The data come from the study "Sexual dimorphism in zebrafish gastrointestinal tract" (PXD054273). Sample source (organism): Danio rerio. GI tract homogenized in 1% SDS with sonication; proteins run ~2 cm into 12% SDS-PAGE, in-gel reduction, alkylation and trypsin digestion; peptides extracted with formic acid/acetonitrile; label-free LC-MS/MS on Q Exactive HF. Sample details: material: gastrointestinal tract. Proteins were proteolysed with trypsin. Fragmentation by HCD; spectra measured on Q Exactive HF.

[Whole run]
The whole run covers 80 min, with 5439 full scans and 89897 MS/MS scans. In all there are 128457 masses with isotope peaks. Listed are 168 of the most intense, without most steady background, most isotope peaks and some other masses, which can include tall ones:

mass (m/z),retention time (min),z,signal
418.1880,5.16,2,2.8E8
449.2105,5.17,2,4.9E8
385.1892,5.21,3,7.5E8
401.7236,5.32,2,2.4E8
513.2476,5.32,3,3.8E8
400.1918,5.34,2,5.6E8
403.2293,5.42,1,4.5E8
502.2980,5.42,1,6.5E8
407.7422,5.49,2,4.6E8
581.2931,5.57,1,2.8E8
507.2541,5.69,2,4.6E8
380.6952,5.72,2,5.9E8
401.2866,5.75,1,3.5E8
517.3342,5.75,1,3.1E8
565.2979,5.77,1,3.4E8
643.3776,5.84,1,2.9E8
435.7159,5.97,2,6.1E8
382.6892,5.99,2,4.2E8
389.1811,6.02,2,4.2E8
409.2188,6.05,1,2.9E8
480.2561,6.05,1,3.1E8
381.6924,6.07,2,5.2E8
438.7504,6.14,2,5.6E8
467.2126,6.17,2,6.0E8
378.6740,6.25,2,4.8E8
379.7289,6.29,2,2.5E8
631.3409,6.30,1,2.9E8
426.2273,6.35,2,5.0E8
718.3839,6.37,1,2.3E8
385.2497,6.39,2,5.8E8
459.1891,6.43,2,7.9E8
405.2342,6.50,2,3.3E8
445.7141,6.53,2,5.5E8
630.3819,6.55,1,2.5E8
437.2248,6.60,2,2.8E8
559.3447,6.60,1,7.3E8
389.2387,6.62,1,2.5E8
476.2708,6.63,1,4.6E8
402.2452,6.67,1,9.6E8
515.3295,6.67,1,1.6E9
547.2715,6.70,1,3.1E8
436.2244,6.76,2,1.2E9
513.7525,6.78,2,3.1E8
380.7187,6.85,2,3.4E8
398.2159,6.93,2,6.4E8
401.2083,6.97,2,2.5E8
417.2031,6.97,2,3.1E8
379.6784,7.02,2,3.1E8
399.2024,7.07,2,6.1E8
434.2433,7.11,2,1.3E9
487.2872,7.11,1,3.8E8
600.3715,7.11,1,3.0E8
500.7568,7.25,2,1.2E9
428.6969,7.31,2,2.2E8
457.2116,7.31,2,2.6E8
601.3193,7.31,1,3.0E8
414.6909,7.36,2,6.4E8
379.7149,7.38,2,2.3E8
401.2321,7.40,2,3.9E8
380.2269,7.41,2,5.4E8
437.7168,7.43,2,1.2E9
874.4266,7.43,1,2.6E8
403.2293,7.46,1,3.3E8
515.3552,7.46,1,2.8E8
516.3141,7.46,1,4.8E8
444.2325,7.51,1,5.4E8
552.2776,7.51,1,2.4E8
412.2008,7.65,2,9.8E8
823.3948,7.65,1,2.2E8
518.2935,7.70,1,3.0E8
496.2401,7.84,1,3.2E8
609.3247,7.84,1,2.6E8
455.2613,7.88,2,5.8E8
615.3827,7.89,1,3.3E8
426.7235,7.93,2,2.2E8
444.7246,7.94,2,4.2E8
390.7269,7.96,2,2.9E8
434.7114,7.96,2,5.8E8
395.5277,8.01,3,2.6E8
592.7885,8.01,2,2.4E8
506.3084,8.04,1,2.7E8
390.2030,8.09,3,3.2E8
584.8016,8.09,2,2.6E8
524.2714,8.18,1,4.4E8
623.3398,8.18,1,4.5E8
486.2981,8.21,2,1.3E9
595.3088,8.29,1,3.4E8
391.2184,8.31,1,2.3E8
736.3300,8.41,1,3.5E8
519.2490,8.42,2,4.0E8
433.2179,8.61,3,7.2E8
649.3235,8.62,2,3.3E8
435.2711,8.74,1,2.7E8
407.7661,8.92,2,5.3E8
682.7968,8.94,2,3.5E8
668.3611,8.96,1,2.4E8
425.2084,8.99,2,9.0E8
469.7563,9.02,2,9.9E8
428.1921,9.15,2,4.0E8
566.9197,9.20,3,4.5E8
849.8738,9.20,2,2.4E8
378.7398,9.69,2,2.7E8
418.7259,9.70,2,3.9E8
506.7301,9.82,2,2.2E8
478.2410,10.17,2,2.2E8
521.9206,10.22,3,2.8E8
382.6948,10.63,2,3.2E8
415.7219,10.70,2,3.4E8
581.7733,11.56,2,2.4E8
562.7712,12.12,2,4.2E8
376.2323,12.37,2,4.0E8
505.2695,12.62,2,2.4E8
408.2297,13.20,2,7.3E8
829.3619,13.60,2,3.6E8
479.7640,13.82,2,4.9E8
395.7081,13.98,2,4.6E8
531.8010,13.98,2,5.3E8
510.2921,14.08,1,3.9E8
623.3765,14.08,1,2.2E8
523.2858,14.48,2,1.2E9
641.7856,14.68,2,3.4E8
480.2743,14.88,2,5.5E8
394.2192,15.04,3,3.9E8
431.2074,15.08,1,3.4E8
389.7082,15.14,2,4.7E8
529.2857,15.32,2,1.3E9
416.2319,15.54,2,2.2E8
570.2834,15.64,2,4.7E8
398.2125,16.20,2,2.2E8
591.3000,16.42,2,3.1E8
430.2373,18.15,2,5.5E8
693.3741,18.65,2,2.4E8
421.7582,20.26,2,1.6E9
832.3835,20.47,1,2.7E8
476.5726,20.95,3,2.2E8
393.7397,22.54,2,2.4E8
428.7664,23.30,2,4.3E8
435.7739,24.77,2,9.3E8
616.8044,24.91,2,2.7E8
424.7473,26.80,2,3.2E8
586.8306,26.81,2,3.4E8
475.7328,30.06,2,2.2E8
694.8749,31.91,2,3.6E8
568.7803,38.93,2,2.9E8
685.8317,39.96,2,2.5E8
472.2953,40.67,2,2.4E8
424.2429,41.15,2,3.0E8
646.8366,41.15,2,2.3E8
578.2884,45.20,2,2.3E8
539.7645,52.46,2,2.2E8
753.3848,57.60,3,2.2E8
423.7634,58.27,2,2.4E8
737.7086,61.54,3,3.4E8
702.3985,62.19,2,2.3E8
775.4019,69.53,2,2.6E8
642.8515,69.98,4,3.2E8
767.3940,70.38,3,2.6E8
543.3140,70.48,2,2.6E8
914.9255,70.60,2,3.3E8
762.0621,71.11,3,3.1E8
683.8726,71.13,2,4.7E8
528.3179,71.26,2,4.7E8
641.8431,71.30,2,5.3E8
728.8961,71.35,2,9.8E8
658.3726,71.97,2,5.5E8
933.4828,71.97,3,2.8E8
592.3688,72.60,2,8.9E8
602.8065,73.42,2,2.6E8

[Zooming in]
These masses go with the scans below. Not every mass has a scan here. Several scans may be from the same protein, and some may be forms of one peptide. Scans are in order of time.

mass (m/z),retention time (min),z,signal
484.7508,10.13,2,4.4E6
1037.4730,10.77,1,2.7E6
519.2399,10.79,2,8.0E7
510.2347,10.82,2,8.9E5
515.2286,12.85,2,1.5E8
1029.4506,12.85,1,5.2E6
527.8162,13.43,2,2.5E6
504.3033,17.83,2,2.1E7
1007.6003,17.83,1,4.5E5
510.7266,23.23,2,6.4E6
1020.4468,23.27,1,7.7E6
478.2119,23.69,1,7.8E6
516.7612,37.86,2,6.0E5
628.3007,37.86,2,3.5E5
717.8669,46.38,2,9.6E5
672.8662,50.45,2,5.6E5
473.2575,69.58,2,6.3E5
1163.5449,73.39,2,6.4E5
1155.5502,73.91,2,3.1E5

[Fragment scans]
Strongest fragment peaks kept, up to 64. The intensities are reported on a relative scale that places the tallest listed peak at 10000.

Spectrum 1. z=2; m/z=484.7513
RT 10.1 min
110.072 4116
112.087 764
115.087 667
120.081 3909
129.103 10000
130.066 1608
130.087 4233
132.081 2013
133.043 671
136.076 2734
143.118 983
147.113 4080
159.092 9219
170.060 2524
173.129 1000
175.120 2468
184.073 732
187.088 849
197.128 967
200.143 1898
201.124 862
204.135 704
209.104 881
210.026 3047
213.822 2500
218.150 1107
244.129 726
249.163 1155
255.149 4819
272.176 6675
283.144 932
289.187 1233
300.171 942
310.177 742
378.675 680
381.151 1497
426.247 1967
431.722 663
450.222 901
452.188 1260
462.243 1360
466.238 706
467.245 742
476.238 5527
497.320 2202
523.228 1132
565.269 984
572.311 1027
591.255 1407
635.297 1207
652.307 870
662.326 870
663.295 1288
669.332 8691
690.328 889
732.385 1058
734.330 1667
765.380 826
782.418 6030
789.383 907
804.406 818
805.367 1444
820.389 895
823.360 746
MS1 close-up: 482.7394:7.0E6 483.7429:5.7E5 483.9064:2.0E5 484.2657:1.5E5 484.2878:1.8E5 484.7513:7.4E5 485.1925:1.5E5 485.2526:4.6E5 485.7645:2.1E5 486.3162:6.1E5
First choice: WLNEHAAK
Posterior probability: 0.99
Next best: -
Assigned peaks:
m/z 110.072: imm. H
m/z 129.103: y1-H2O
m/z 130.087: y1-NH3
m/z 147.113: y1
m/z 159.092: imm. W
m/z 201.124: y2-NH3
m/z 209.104: int. HA
m/z 218.150: y2
m/z 272.176: a2
m/z 289.187: y3
m/z 300.171: b2
m/z 381.151: int. NEH
m/z 426.247: y4
m/z 452.188: int. NEHA
m/z 476.238: precursor-NH3^2
m/z 652.307: y6-NH3
m/z 663.295: b5-NH3
m/z 669.332: y6
m/z 734.330: b6-NH3
m/z 782.418: y7
m/z 805.367: b7-NH3

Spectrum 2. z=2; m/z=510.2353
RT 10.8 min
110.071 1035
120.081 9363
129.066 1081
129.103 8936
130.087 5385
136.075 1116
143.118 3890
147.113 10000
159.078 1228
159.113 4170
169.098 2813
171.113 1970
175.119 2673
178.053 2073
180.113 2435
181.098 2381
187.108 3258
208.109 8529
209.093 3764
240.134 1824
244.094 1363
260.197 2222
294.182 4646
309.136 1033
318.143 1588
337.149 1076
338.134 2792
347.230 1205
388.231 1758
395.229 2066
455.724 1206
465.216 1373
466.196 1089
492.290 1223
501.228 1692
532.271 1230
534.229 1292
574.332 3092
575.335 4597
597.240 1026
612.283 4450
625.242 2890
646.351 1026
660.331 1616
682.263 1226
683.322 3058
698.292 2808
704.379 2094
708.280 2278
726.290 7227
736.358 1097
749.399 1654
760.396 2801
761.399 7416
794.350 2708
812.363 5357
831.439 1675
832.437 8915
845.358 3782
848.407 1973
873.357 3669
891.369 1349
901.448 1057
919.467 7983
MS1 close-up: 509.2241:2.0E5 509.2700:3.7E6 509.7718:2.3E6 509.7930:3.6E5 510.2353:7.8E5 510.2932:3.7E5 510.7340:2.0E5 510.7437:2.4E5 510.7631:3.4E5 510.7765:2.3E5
First choice: QPE[Dehydrated]AGC[Carbamidomethyl]TFK
Posterior probability: 0.70
Next best: -
Assigned peaks:
m/z 120.081: imm. F
m/z 129.103: y1-H2O
m/z 130.087: y1-NH3
m/z 147.113: y1
m/z 208.109: b2-H2O
m/z 209.093: b2-NH3
m/z 294.182: y2
m/z 337.149: b3
m/z 395.229: y3
m/z 501.228: precursor-H2O^2
m/z 612.283: y5
m/z 625.242: b6
m/z 683.322: y6
m/z 698.292: a7
m/z 708.280: b7-H2O
m/z 726.290: b7
m/z 794.350: y7
m/z 845.358: a8
m/z 873.357: b8

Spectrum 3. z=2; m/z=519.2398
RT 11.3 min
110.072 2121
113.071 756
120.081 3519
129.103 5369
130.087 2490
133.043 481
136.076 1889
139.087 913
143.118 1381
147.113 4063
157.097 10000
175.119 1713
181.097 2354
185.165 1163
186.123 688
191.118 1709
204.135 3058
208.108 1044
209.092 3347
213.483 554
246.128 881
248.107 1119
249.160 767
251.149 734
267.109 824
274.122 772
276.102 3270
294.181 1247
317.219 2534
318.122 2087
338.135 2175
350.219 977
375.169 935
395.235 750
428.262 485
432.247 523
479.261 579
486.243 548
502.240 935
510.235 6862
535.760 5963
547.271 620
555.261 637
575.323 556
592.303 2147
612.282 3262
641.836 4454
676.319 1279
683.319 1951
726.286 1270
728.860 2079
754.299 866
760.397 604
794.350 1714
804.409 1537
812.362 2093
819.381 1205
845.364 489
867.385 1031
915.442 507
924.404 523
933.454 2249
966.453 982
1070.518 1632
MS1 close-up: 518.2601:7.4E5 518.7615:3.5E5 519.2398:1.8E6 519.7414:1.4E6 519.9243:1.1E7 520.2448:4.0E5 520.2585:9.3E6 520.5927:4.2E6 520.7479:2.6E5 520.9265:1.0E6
First choice: QPEAGC[Carbamidomethyl]TFK
Posterior probability: 0.99
Next best: -
Assigned peaks:
m/z 120.081: imm. F
m/z 129.103: y1-H2O
m/z 130.087: y1-NH3
m/z 133.043: imm. C(cam)
m/z 147.113: y1
m/z 208.108: b2-H2O
m/z 209.092: b2-NH3
m/z 294.181: y2
m/z 338.135: b3-NH3
m/z 510.235: precursor-H2O^2
m/z 555.261: y4
m/z 612.282: y5
m/z 683.319: y6
m/z 726.286: b7-H2O
m/z 794.350: y7-H2O
m/z 812.362: y7

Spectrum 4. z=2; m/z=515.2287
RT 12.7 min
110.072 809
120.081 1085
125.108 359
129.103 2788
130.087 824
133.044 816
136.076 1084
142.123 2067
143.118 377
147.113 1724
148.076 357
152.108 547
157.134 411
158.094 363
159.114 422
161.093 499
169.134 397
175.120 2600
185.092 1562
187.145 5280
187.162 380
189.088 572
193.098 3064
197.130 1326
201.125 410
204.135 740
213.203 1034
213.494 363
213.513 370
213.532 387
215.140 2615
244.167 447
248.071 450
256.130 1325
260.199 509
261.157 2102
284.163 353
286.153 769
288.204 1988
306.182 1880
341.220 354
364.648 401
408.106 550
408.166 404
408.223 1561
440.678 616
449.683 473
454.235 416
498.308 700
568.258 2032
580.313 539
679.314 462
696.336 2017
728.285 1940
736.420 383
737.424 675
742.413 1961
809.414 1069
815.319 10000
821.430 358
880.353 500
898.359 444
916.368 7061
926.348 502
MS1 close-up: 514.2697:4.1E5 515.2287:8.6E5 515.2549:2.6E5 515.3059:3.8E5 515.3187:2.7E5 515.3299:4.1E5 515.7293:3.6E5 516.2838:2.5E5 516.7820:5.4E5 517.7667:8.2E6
First choice: ITSC[Carbamidomethyl]C[Carbamidomethyl]FGGK
Posterior probability: 0.99
Next best: -
Assigned peaks:
m/z 120.081: imm. F
m/z 129.103: y1-H2O
m/z 130.087: y1-NH3
m/z 133.044: imm. C(cam)
m/z 147.113: y1
m/z 161.093: int. TS-CO
m/z 187.145: a2
m/z 189.088: int. TS
m/z 197.130: b2-H2O
m/z 204.135: y2
m/z 215.140: b2
m/z 248.071: int. SC[Carbamidomethyl]
m/z 261.157: y3
m/z 284.163: b3-H2O
m/z 364.648: y6^2
m/z 408.166: y7^2
m/z 408.223: y4
m/z 449.683: y8-H2O^2
m/z 568.258: y5
m/z 728.285: y6
m/z 815.319: y7
m/z 898.359: y8-H2O
m/z 916.368: y8

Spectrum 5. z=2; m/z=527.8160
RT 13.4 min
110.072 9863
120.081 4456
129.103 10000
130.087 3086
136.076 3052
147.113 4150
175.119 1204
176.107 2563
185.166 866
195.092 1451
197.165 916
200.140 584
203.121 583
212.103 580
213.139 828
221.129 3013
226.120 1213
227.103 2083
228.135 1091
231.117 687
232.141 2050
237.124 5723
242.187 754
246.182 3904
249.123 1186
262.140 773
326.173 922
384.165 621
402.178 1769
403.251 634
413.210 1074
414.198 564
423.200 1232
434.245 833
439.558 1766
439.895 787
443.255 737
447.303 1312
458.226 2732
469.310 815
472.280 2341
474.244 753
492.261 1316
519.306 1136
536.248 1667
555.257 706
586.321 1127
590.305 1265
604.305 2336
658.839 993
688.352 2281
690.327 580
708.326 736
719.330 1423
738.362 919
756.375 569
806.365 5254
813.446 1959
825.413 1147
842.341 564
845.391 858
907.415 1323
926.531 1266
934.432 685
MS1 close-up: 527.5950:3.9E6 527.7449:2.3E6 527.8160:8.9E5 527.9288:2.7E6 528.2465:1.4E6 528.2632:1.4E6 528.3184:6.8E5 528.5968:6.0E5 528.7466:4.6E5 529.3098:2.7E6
First choice: KINIKPQVD
Posterior probability: 0.65
Next best: -
Assigned peaks:
m/z 242.187: b2
m/z 403.251: b7-NH3^2
m/z 458.226: y4
m/z 469.310: b4
m/z 519.306: precursor-NH3^2
m/z 586.321: y5
m/z 813.446: y7
m/z 926.531: y8

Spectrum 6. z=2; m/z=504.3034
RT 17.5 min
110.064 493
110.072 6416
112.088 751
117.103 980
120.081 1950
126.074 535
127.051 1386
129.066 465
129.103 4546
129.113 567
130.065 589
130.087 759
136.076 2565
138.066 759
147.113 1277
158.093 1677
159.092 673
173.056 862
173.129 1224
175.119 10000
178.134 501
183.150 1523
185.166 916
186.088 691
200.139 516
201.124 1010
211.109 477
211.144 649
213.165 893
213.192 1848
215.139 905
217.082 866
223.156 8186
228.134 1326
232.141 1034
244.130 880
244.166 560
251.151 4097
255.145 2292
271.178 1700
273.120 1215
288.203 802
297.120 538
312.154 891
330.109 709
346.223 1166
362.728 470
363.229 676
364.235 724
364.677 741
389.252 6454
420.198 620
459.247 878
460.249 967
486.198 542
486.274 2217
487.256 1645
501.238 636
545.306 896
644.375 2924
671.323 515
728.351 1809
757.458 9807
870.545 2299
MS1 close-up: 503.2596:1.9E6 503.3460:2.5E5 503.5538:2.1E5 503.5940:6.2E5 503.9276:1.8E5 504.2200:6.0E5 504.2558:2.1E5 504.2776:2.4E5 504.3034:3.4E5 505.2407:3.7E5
First choice: HIIVLAEGR
Posterior probability: 0.99
Next best: -
Assigned peaks:
m/z 110.072: imm. H
m/z 112.088: imm. R-NH3
m/z 129.113: imm. R
m/z 158.093: y1-NH3
m/z 175.119: y1
m/z 223.156: a2
m/z 232.141: y2
m/z 251.151: b2
m/z 346.223: b3-H2O
m/z 364.235: b3
m/z 545.306: y5
m/z 644.375: y6
m/z 757.458: y7
m/z 870.545: y8

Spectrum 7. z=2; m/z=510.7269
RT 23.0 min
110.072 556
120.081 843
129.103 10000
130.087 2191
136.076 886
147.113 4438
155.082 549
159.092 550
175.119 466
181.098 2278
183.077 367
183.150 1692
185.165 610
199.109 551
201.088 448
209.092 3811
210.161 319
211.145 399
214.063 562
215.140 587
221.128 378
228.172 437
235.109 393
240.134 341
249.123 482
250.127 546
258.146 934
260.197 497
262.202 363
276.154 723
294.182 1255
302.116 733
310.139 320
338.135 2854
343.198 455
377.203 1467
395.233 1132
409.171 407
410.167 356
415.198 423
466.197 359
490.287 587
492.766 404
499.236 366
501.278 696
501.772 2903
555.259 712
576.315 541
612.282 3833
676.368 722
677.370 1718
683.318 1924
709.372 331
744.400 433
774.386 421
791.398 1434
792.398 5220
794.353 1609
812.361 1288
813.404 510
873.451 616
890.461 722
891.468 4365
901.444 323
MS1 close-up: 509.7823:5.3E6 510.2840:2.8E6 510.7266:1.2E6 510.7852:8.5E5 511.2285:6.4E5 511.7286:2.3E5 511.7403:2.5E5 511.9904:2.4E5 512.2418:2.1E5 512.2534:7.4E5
Relative to scan 3, the neutral mass is about 17.03 Da lighter. Shared peaks include that scan's y1, y2, y4, y5, y6 and y7.
First choice: [Gln->pyro-Glu]-QPEAGC[Carbamidomethyl]TFK
Posterior probability: 0.99
Next best: -
Assigned peaks:
m/z 120.081: imm. F
m/z 129.103: y1-H2O
m/z 130.087: y1-NH3
m/z 147.113: y1
m/z 181.098: a2
m/z 209.092: b2
m/z 294.182: y2
m/z 310.139: a3
m/z 338.135: b3
m/z 395.233: y3
m/z 409.171: b4
m/z 466.197: b5
m/z 555.259: y4
m/z 612.282: y5
m/z 683.318: y6
m/z 794.353: y7-H2O
m/z 812.361: y7
Apparently also in the isolation window: KVDWLTEK (2+), giving b2 228.172, y2 276.154, b3 343.198, y3 377.203, y4 490.287, y5 676.368, y6 791.398, y7 890.461

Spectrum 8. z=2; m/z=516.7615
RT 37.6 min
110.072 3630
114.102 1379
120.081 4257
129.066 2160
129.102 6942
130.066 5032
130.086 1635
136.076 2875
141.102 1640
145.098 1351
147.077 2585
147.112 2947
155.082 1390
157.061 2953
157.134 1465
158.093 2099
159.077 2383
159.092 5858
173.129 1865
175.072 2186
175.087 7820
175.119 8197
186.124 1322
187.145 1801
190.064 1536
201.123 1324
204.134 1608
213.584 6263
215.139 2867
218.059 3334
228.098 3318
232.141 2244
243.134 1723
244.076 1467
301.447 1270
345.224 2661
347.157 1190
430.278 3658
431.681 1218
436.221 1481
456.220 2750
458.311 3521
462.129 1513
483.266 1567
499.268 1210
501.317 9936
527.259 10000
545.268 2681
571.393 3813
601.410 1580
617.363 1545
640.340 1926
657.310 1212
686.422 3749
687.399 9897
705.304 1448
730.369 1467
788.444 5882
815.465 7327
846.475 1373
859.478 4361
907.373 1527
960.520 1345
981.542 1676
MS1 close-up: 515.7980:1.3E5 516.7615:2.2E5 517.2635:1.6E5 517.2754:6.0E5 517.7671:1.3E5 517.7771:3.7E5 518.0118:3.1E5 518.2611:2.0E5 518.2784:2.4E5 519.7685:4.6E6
First choice: GC[Carbamidomethyl]EDILLGR
Posterior probability: 0.99
Next best: -
Assigned peaks:
m/z 158.093: y1-NH3
m/z 175.119: y1
m/z 190.064: a2
m/z 218.059: b2
m/z 232.141: y2
m/z 345.224: y3
m/z 458.311: y4
m/z 462.129: b4
m/z 571.393: y5
m/z 686.422: y6
m/z 815.465: y7

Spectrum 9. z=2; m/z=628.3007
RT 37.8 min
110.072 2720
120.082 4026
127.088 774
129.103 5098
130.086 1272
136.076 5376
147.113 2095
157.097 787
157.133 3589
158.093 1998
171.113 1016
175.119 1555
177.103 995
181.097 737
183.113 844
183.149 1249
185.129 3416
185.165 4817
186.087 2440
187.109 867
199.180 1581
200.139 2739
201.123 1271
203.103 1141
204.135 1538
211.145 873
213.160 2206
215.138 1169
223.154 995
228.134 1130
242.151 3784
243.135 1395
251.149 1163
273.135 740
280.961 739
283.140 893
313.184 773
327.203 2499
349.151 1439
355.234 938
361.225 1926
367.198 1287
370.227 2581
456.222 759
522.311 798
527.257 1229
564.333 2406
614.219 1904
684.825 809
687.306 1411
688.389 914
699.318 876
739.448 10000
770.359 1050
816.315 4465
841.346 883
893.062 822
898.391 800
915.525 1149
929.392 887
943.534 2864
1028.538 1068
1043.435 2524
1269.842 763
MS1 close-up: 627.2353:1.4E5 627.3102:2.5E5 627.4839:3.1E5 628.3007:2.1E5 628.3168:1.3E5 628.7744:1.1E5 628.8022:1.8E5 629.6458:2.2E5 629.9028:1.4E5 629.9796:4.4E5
First choice: LVNLGC[Carbamidomethyl]AMGHPS
Posterior probability: 0.50
Next best: -
Assigned peaks:
m/z 110.072: imm. H
m/z 185.165: a2
m/z 203.103: y2
m/z 213.160: b2
m/z 327.203: b3
m/z 527.257: b10^2
m/z 816.315: y8
m/z 929.392: y9
m/z 1043.435: y10

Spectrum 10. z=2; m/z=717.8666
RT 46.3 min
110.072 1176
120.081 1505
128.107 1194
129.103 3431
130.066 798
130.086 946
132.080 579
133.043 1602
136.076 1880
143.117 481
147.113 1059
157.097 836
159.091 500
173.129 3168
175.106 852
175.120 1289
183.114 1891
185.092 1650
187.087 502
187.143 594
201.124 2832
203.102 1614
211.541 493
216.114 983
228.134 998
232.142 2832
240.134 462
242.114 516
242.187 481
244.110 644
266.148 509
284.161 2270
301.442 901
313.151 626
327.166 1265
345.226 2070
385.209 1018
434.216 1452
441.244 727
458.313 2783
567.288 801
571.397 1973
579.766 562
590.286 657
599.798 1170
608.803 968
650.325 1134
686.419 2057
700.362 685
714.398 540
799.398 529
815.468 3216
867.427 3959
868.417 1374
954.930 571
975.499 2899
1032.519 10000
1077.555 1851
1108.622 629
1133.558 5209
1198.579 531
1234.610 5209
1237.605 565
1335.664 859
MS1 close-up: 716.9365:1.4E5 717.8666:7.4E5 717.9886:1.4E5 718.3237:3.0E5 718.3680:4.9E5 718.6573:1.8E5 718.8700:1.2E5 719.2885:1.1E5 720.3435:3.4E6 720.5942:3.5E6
Relative to scan 8, the neutral mass is about 402.21 Da heavier. Shared peaks include scan 8's y1, y2, y3, y4, y5, y6 and y7.
First choice: VTTTGC[Carbamidomethyl]EDILLGR
Posterior probability: 0.99
Next best: -
Assigned peaks:
m/z 133.043: imm. C(cam)
m/z 173.129: a2
m/z 175.120: y1
m/z 183.114: b2-H2O
m/z 185.092: int. TT-H2O
m/z 201.124: b2
m/z 203.102: int. TT
m/z 232.142: y2
m/z 284.161: b3-H2O
m/z 345.226: y3
m/z 385.209: b4-H2O
m/z 458.313: y4
m/z 567.288: y10^2
m/z 571.397: y5
m/z 608.803: y11-H2O^2
m/z 686.419: y6
m/z 815.468: y7
m/z 975.499: y8
m/z 1032.519: y9
m/z 1133.558: y10
m/z 1234.610: y11
m/z 1335.664: y12

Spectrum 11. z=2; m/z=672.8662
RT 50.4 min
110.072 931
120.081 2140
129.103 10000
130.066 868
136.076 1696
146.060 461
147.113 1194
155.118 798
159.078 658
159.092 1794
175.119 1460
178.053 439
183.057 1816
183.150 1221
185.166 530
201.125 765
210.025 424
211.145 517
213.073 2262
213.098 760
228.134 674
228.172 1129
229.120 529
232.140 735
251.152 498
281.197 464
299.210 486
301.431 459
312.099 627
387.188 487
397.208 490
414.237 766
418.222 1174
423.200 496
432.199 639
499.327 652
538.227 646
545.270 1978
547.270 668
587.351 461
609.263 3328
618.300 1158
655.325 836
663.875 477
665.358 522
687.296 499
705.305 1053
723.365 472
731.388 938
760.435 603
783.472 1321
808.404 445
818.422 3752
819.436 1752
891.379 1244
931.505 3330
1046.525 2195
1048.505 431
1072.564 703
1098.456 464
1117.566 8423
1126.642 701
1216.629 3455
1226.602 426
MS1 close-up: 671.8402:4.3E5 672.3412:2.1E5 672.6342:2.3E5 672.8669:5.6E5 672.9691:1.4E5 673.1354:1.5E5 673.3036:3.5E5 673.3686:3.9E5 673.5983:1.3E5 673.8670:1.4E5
First choice: KVADISLAEWGR
Posterior probability: 0.99
Next best: -
Assigned peaks:
m/z 159.092: imm. W
m/z 175.119: y1
m/z 211.145: b2-NH3
m/z 228.172: b2
m/z 232.140: y2
m/z 281.197: b3-H2O
m/z 299.210: b3
m/z 387.188: int. ADIS
m/z 397.208: b4-NH3
m/z 414.237: b4
m/z 418.222: y3
m/z 547.270: y4
m/z 618.300: y5
m/z 731.388: y6
m/z 818.422: y7
m/z 931.505: y8
m/z 1046.525: y9
m/z 1117.566: y10
m/z 1216.629: y11

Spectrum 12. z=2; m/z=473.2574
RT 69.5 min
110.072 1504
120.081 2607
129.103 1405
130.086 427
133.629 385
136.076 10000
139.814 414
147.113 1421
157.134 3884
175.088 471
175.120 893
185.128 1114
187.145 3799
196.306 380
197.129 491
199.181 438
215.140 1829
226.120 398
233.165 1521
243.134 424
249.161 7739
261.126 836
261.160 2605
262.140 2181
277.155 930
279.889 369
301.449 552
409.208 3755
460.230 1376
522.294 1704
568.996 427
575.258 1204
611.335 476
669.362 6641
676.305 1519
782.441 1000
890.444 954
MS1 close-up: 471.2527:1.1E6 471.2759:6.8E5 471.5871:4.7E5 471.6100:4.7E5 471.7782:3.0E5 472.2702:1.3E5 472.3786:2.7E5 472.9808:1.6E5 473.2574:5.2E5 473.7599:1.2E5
First choice: YIFLFDK
Posterior probability: 0.99
Next best: -
Assigned peaks:
m/z 120.081: imm. F
m/z 129.103: y1-H2O
m/z 130.086: y1-NH3
m/z 136.076: imm. Y
m/z 147.113: y1
m/z 233.165: int. IF-CO
m/z 249.161: a2
m/z 261.160: int. IF
m/z 262.140: y2
m/z 277.155: b2
m/z 409.208: y3
m/z 522.294: y4
m/z 669.362: y5
m/z 782.441: y6

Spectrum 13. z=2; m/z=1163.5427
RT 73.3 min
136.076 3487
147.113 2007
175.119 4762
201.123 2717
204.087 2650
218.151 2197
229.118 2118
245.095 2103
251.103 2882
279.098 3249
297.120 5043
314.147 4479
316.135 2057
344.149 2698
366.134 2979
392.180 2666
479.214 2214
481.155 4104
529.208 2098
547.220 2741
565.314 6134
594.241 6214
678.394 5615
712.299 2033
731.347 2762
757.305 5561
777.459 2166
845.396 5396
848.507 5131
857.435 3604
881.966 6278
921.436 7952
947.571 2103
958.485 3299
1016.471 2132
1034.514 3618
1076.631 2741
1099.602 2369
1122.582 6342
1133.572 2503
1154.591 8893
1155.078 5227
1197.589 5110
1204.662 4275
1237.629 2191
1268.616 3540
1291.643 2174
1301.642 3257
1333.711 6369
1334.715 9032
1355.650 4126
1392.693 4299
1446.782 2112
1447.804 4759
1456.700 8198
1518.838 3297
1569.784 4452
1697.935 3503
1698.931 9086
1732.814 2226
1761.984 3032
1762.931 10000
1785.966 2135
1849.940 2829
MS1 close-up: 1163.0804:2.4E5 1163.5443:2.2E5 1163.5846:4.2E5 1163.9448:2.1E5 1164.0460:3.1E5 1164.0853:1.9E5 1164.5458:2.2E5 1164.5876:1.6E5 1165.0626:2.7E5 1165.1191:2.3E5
First choice: DYSDLYITSAYIGM[Oxidation]DAEALAK
Posterior probability: 0.99
Next best: -
Assigned peaks:
m/z 136.076: imm. Y
m/z 147.113: y1
m/z 201.123: y2-NH3
m/z 218.151: y2
m/z 251.103: a2
m/z 279.098: b2
m/z 366.134: b3
m/z 392.180: int. DLY
m/z 479.214: int. YSDL
m/z 481.155: b4
m/z 594.241: b5
m/z 757.305: b6
m/z 857.435: y9-CH4SO
m/z 921.436: y9
m/z 1034.514: y10
m/z 1197.589: y11
m/z 1268.616: y12
m/z 1355.650: y13
m/z 1392.693: y14-CH4SO
m/z 1456.700: y14
m/z 1569.784: y15

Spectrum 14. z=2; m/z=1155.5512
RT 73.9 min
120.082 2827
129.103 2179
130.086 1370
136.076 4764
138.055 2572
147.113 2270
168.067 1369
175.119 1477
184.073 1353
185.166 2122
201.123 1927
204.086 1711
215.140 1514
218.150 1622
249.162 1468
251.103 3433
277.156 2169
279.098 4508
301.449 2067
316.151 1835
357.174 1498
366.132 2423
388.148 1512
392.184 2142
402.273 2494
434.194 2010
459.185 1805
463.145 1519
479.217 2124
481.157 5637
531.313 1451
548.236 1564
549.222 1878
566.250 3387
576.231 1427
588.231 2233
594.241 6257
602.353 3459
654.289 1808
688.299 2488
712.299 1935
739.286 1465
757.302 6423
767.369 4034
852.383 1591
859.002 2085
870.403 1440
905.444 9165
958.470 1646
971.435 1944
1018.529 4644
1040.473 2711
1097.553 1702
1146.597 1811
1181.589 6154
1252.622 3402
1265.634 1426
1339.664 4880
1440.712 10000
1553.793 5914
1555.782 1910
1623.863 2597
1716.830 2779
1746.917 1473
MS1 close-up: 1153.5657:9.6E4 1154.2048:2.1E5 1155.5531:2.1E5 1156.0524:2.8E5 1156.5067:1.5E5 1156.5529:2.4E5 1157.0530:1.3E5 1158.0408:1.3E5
Against scan 13, this peptide measures about 15.98 Da lighter. Recurring here: scan 13's b2, b3, b4, b5, b6, y1 and y2. Shifted by that mass: that scan's y9 to 905.444, y10 to 1018.529, y11 to 1181.589, y12 to 1252.622, y13 to 1339.664.
First choice: DYSDLYITSAYIGMDAEALAK
Posterior probability: 0.99
Next best: -
Assigned peaks:
m/z 129.103: y1-H2O
m/z 130.086: y1-NH3
m/z 136.076: imm. Y
m/z 147.113: y1
m/z 201.123: y2-NH3
m/z 215.140: int. IT
m/z 218.150: y2
m/z 249.162: int. LY-CO
m/z 251.103: a2
m/z 277.156: int. LY
m/z 279.098: b2
m/z 316.151: int. SDL
m/z 366.132: b3
m/z 392.184: int. DLY
m/z 402.273: y4
m/z 463.145: b4-H2O
m/z 479.217: int. YSDL
m/z 481.157: b4
m/z 531.313: y5
m/z 566.250: a5
m/z 576.231: b5-H2O
m/z 594.241: b5
m/z 602.353: y6
m/z 739.286: b6-H2O
m/z 757.302: b6
m/z 852.383: b7-H2O
m/z 870.403: b7
m/z 905.444: y9
m/z 971.435: b8
m/z 1018.529: y10
m/z 1040.473: b9-H2O
m/z 1181.589: y11
m/z 1252.622: y12
m/z 1339.664: y13
m/z 1440.712: y14
m/z 1553.793: y15
m/z 1716.830: y16

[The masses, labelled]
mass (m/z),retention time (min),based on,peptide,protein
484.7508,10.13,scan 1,WLNEHAAK,ahcy
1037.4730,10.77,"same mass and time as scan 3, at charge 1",QPEAGC[Carbamidomethyl]TFK,rgn
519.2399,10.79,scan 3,QPEAGC[Carbamidomethyl]TFK,rgn
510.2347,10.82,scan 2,QPE[Dehydrated]AGC[Carbamidomethyl]TFK (uncertain),"rgn, if the peptide is right"
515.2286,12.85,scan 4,ITSC[Carbamidomethyl]C[Carbamidomethyl]FGGK,rgn
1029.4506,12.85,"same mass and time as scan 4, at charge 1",ITSC[Carbamidomethyl]C[Carbamidomethyl]FGGK,rgn
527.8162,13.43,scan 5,KINIKPQVD (uncertain),"ahcy, if the peptide is right"
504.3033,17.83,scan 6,HIIVLAEGR,ahcy
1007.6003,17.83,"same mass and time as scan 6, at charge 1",HIIVLAEGR,ahcy
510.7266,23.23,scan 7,[Gln->pyro-Glu]-QPEAGC[Carbamidomethyl]TFK,rgn
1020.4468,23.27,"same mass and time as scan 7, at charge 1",[Gln->pyro-Glu]-QPEAGC[Carbamidomethyl]TFK,rgn
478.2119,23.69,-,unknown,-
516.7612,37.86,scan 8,GC[Carbamidomethyl]EDILLGR,ahcy
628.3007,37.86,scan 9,LVNLGC[Carbamidomethyl]AMGHPS (only a guess),"ahcy, if the peptide is right"
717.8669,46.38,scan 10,VTTTGC[Carbamidomethyl]EDILLGR,ahcy
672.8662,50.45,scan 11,KVADISLAEWGR,ahcy
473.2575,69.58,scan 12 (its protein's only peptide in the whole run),YIFLFDK,vav2 (rests on one peptide)
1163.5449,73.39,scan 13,DYSDLYITSAYIGM[Oxidation]DAEALAK,rgn
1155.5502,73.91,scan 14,DYSDLYITSAYIGMDAEALAK,rgn

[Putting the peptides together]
- Scans 1, 6, 8, 10 and 11: 5 peptides of adenosylhomocysteinase (ahcy, Q803T5). These scans cover residues 8-19, 274-286, 311-318 and 336-344 of its 433 residues. Scans 5 and 9 may belong here too.
- Scans 3, 4, 7, 13 and 14: 3 peptides of Regucalcin (rgn, Q6TLF6). These scans cover residues 241-279 of its 295 residues. Scan 2 may belong here too.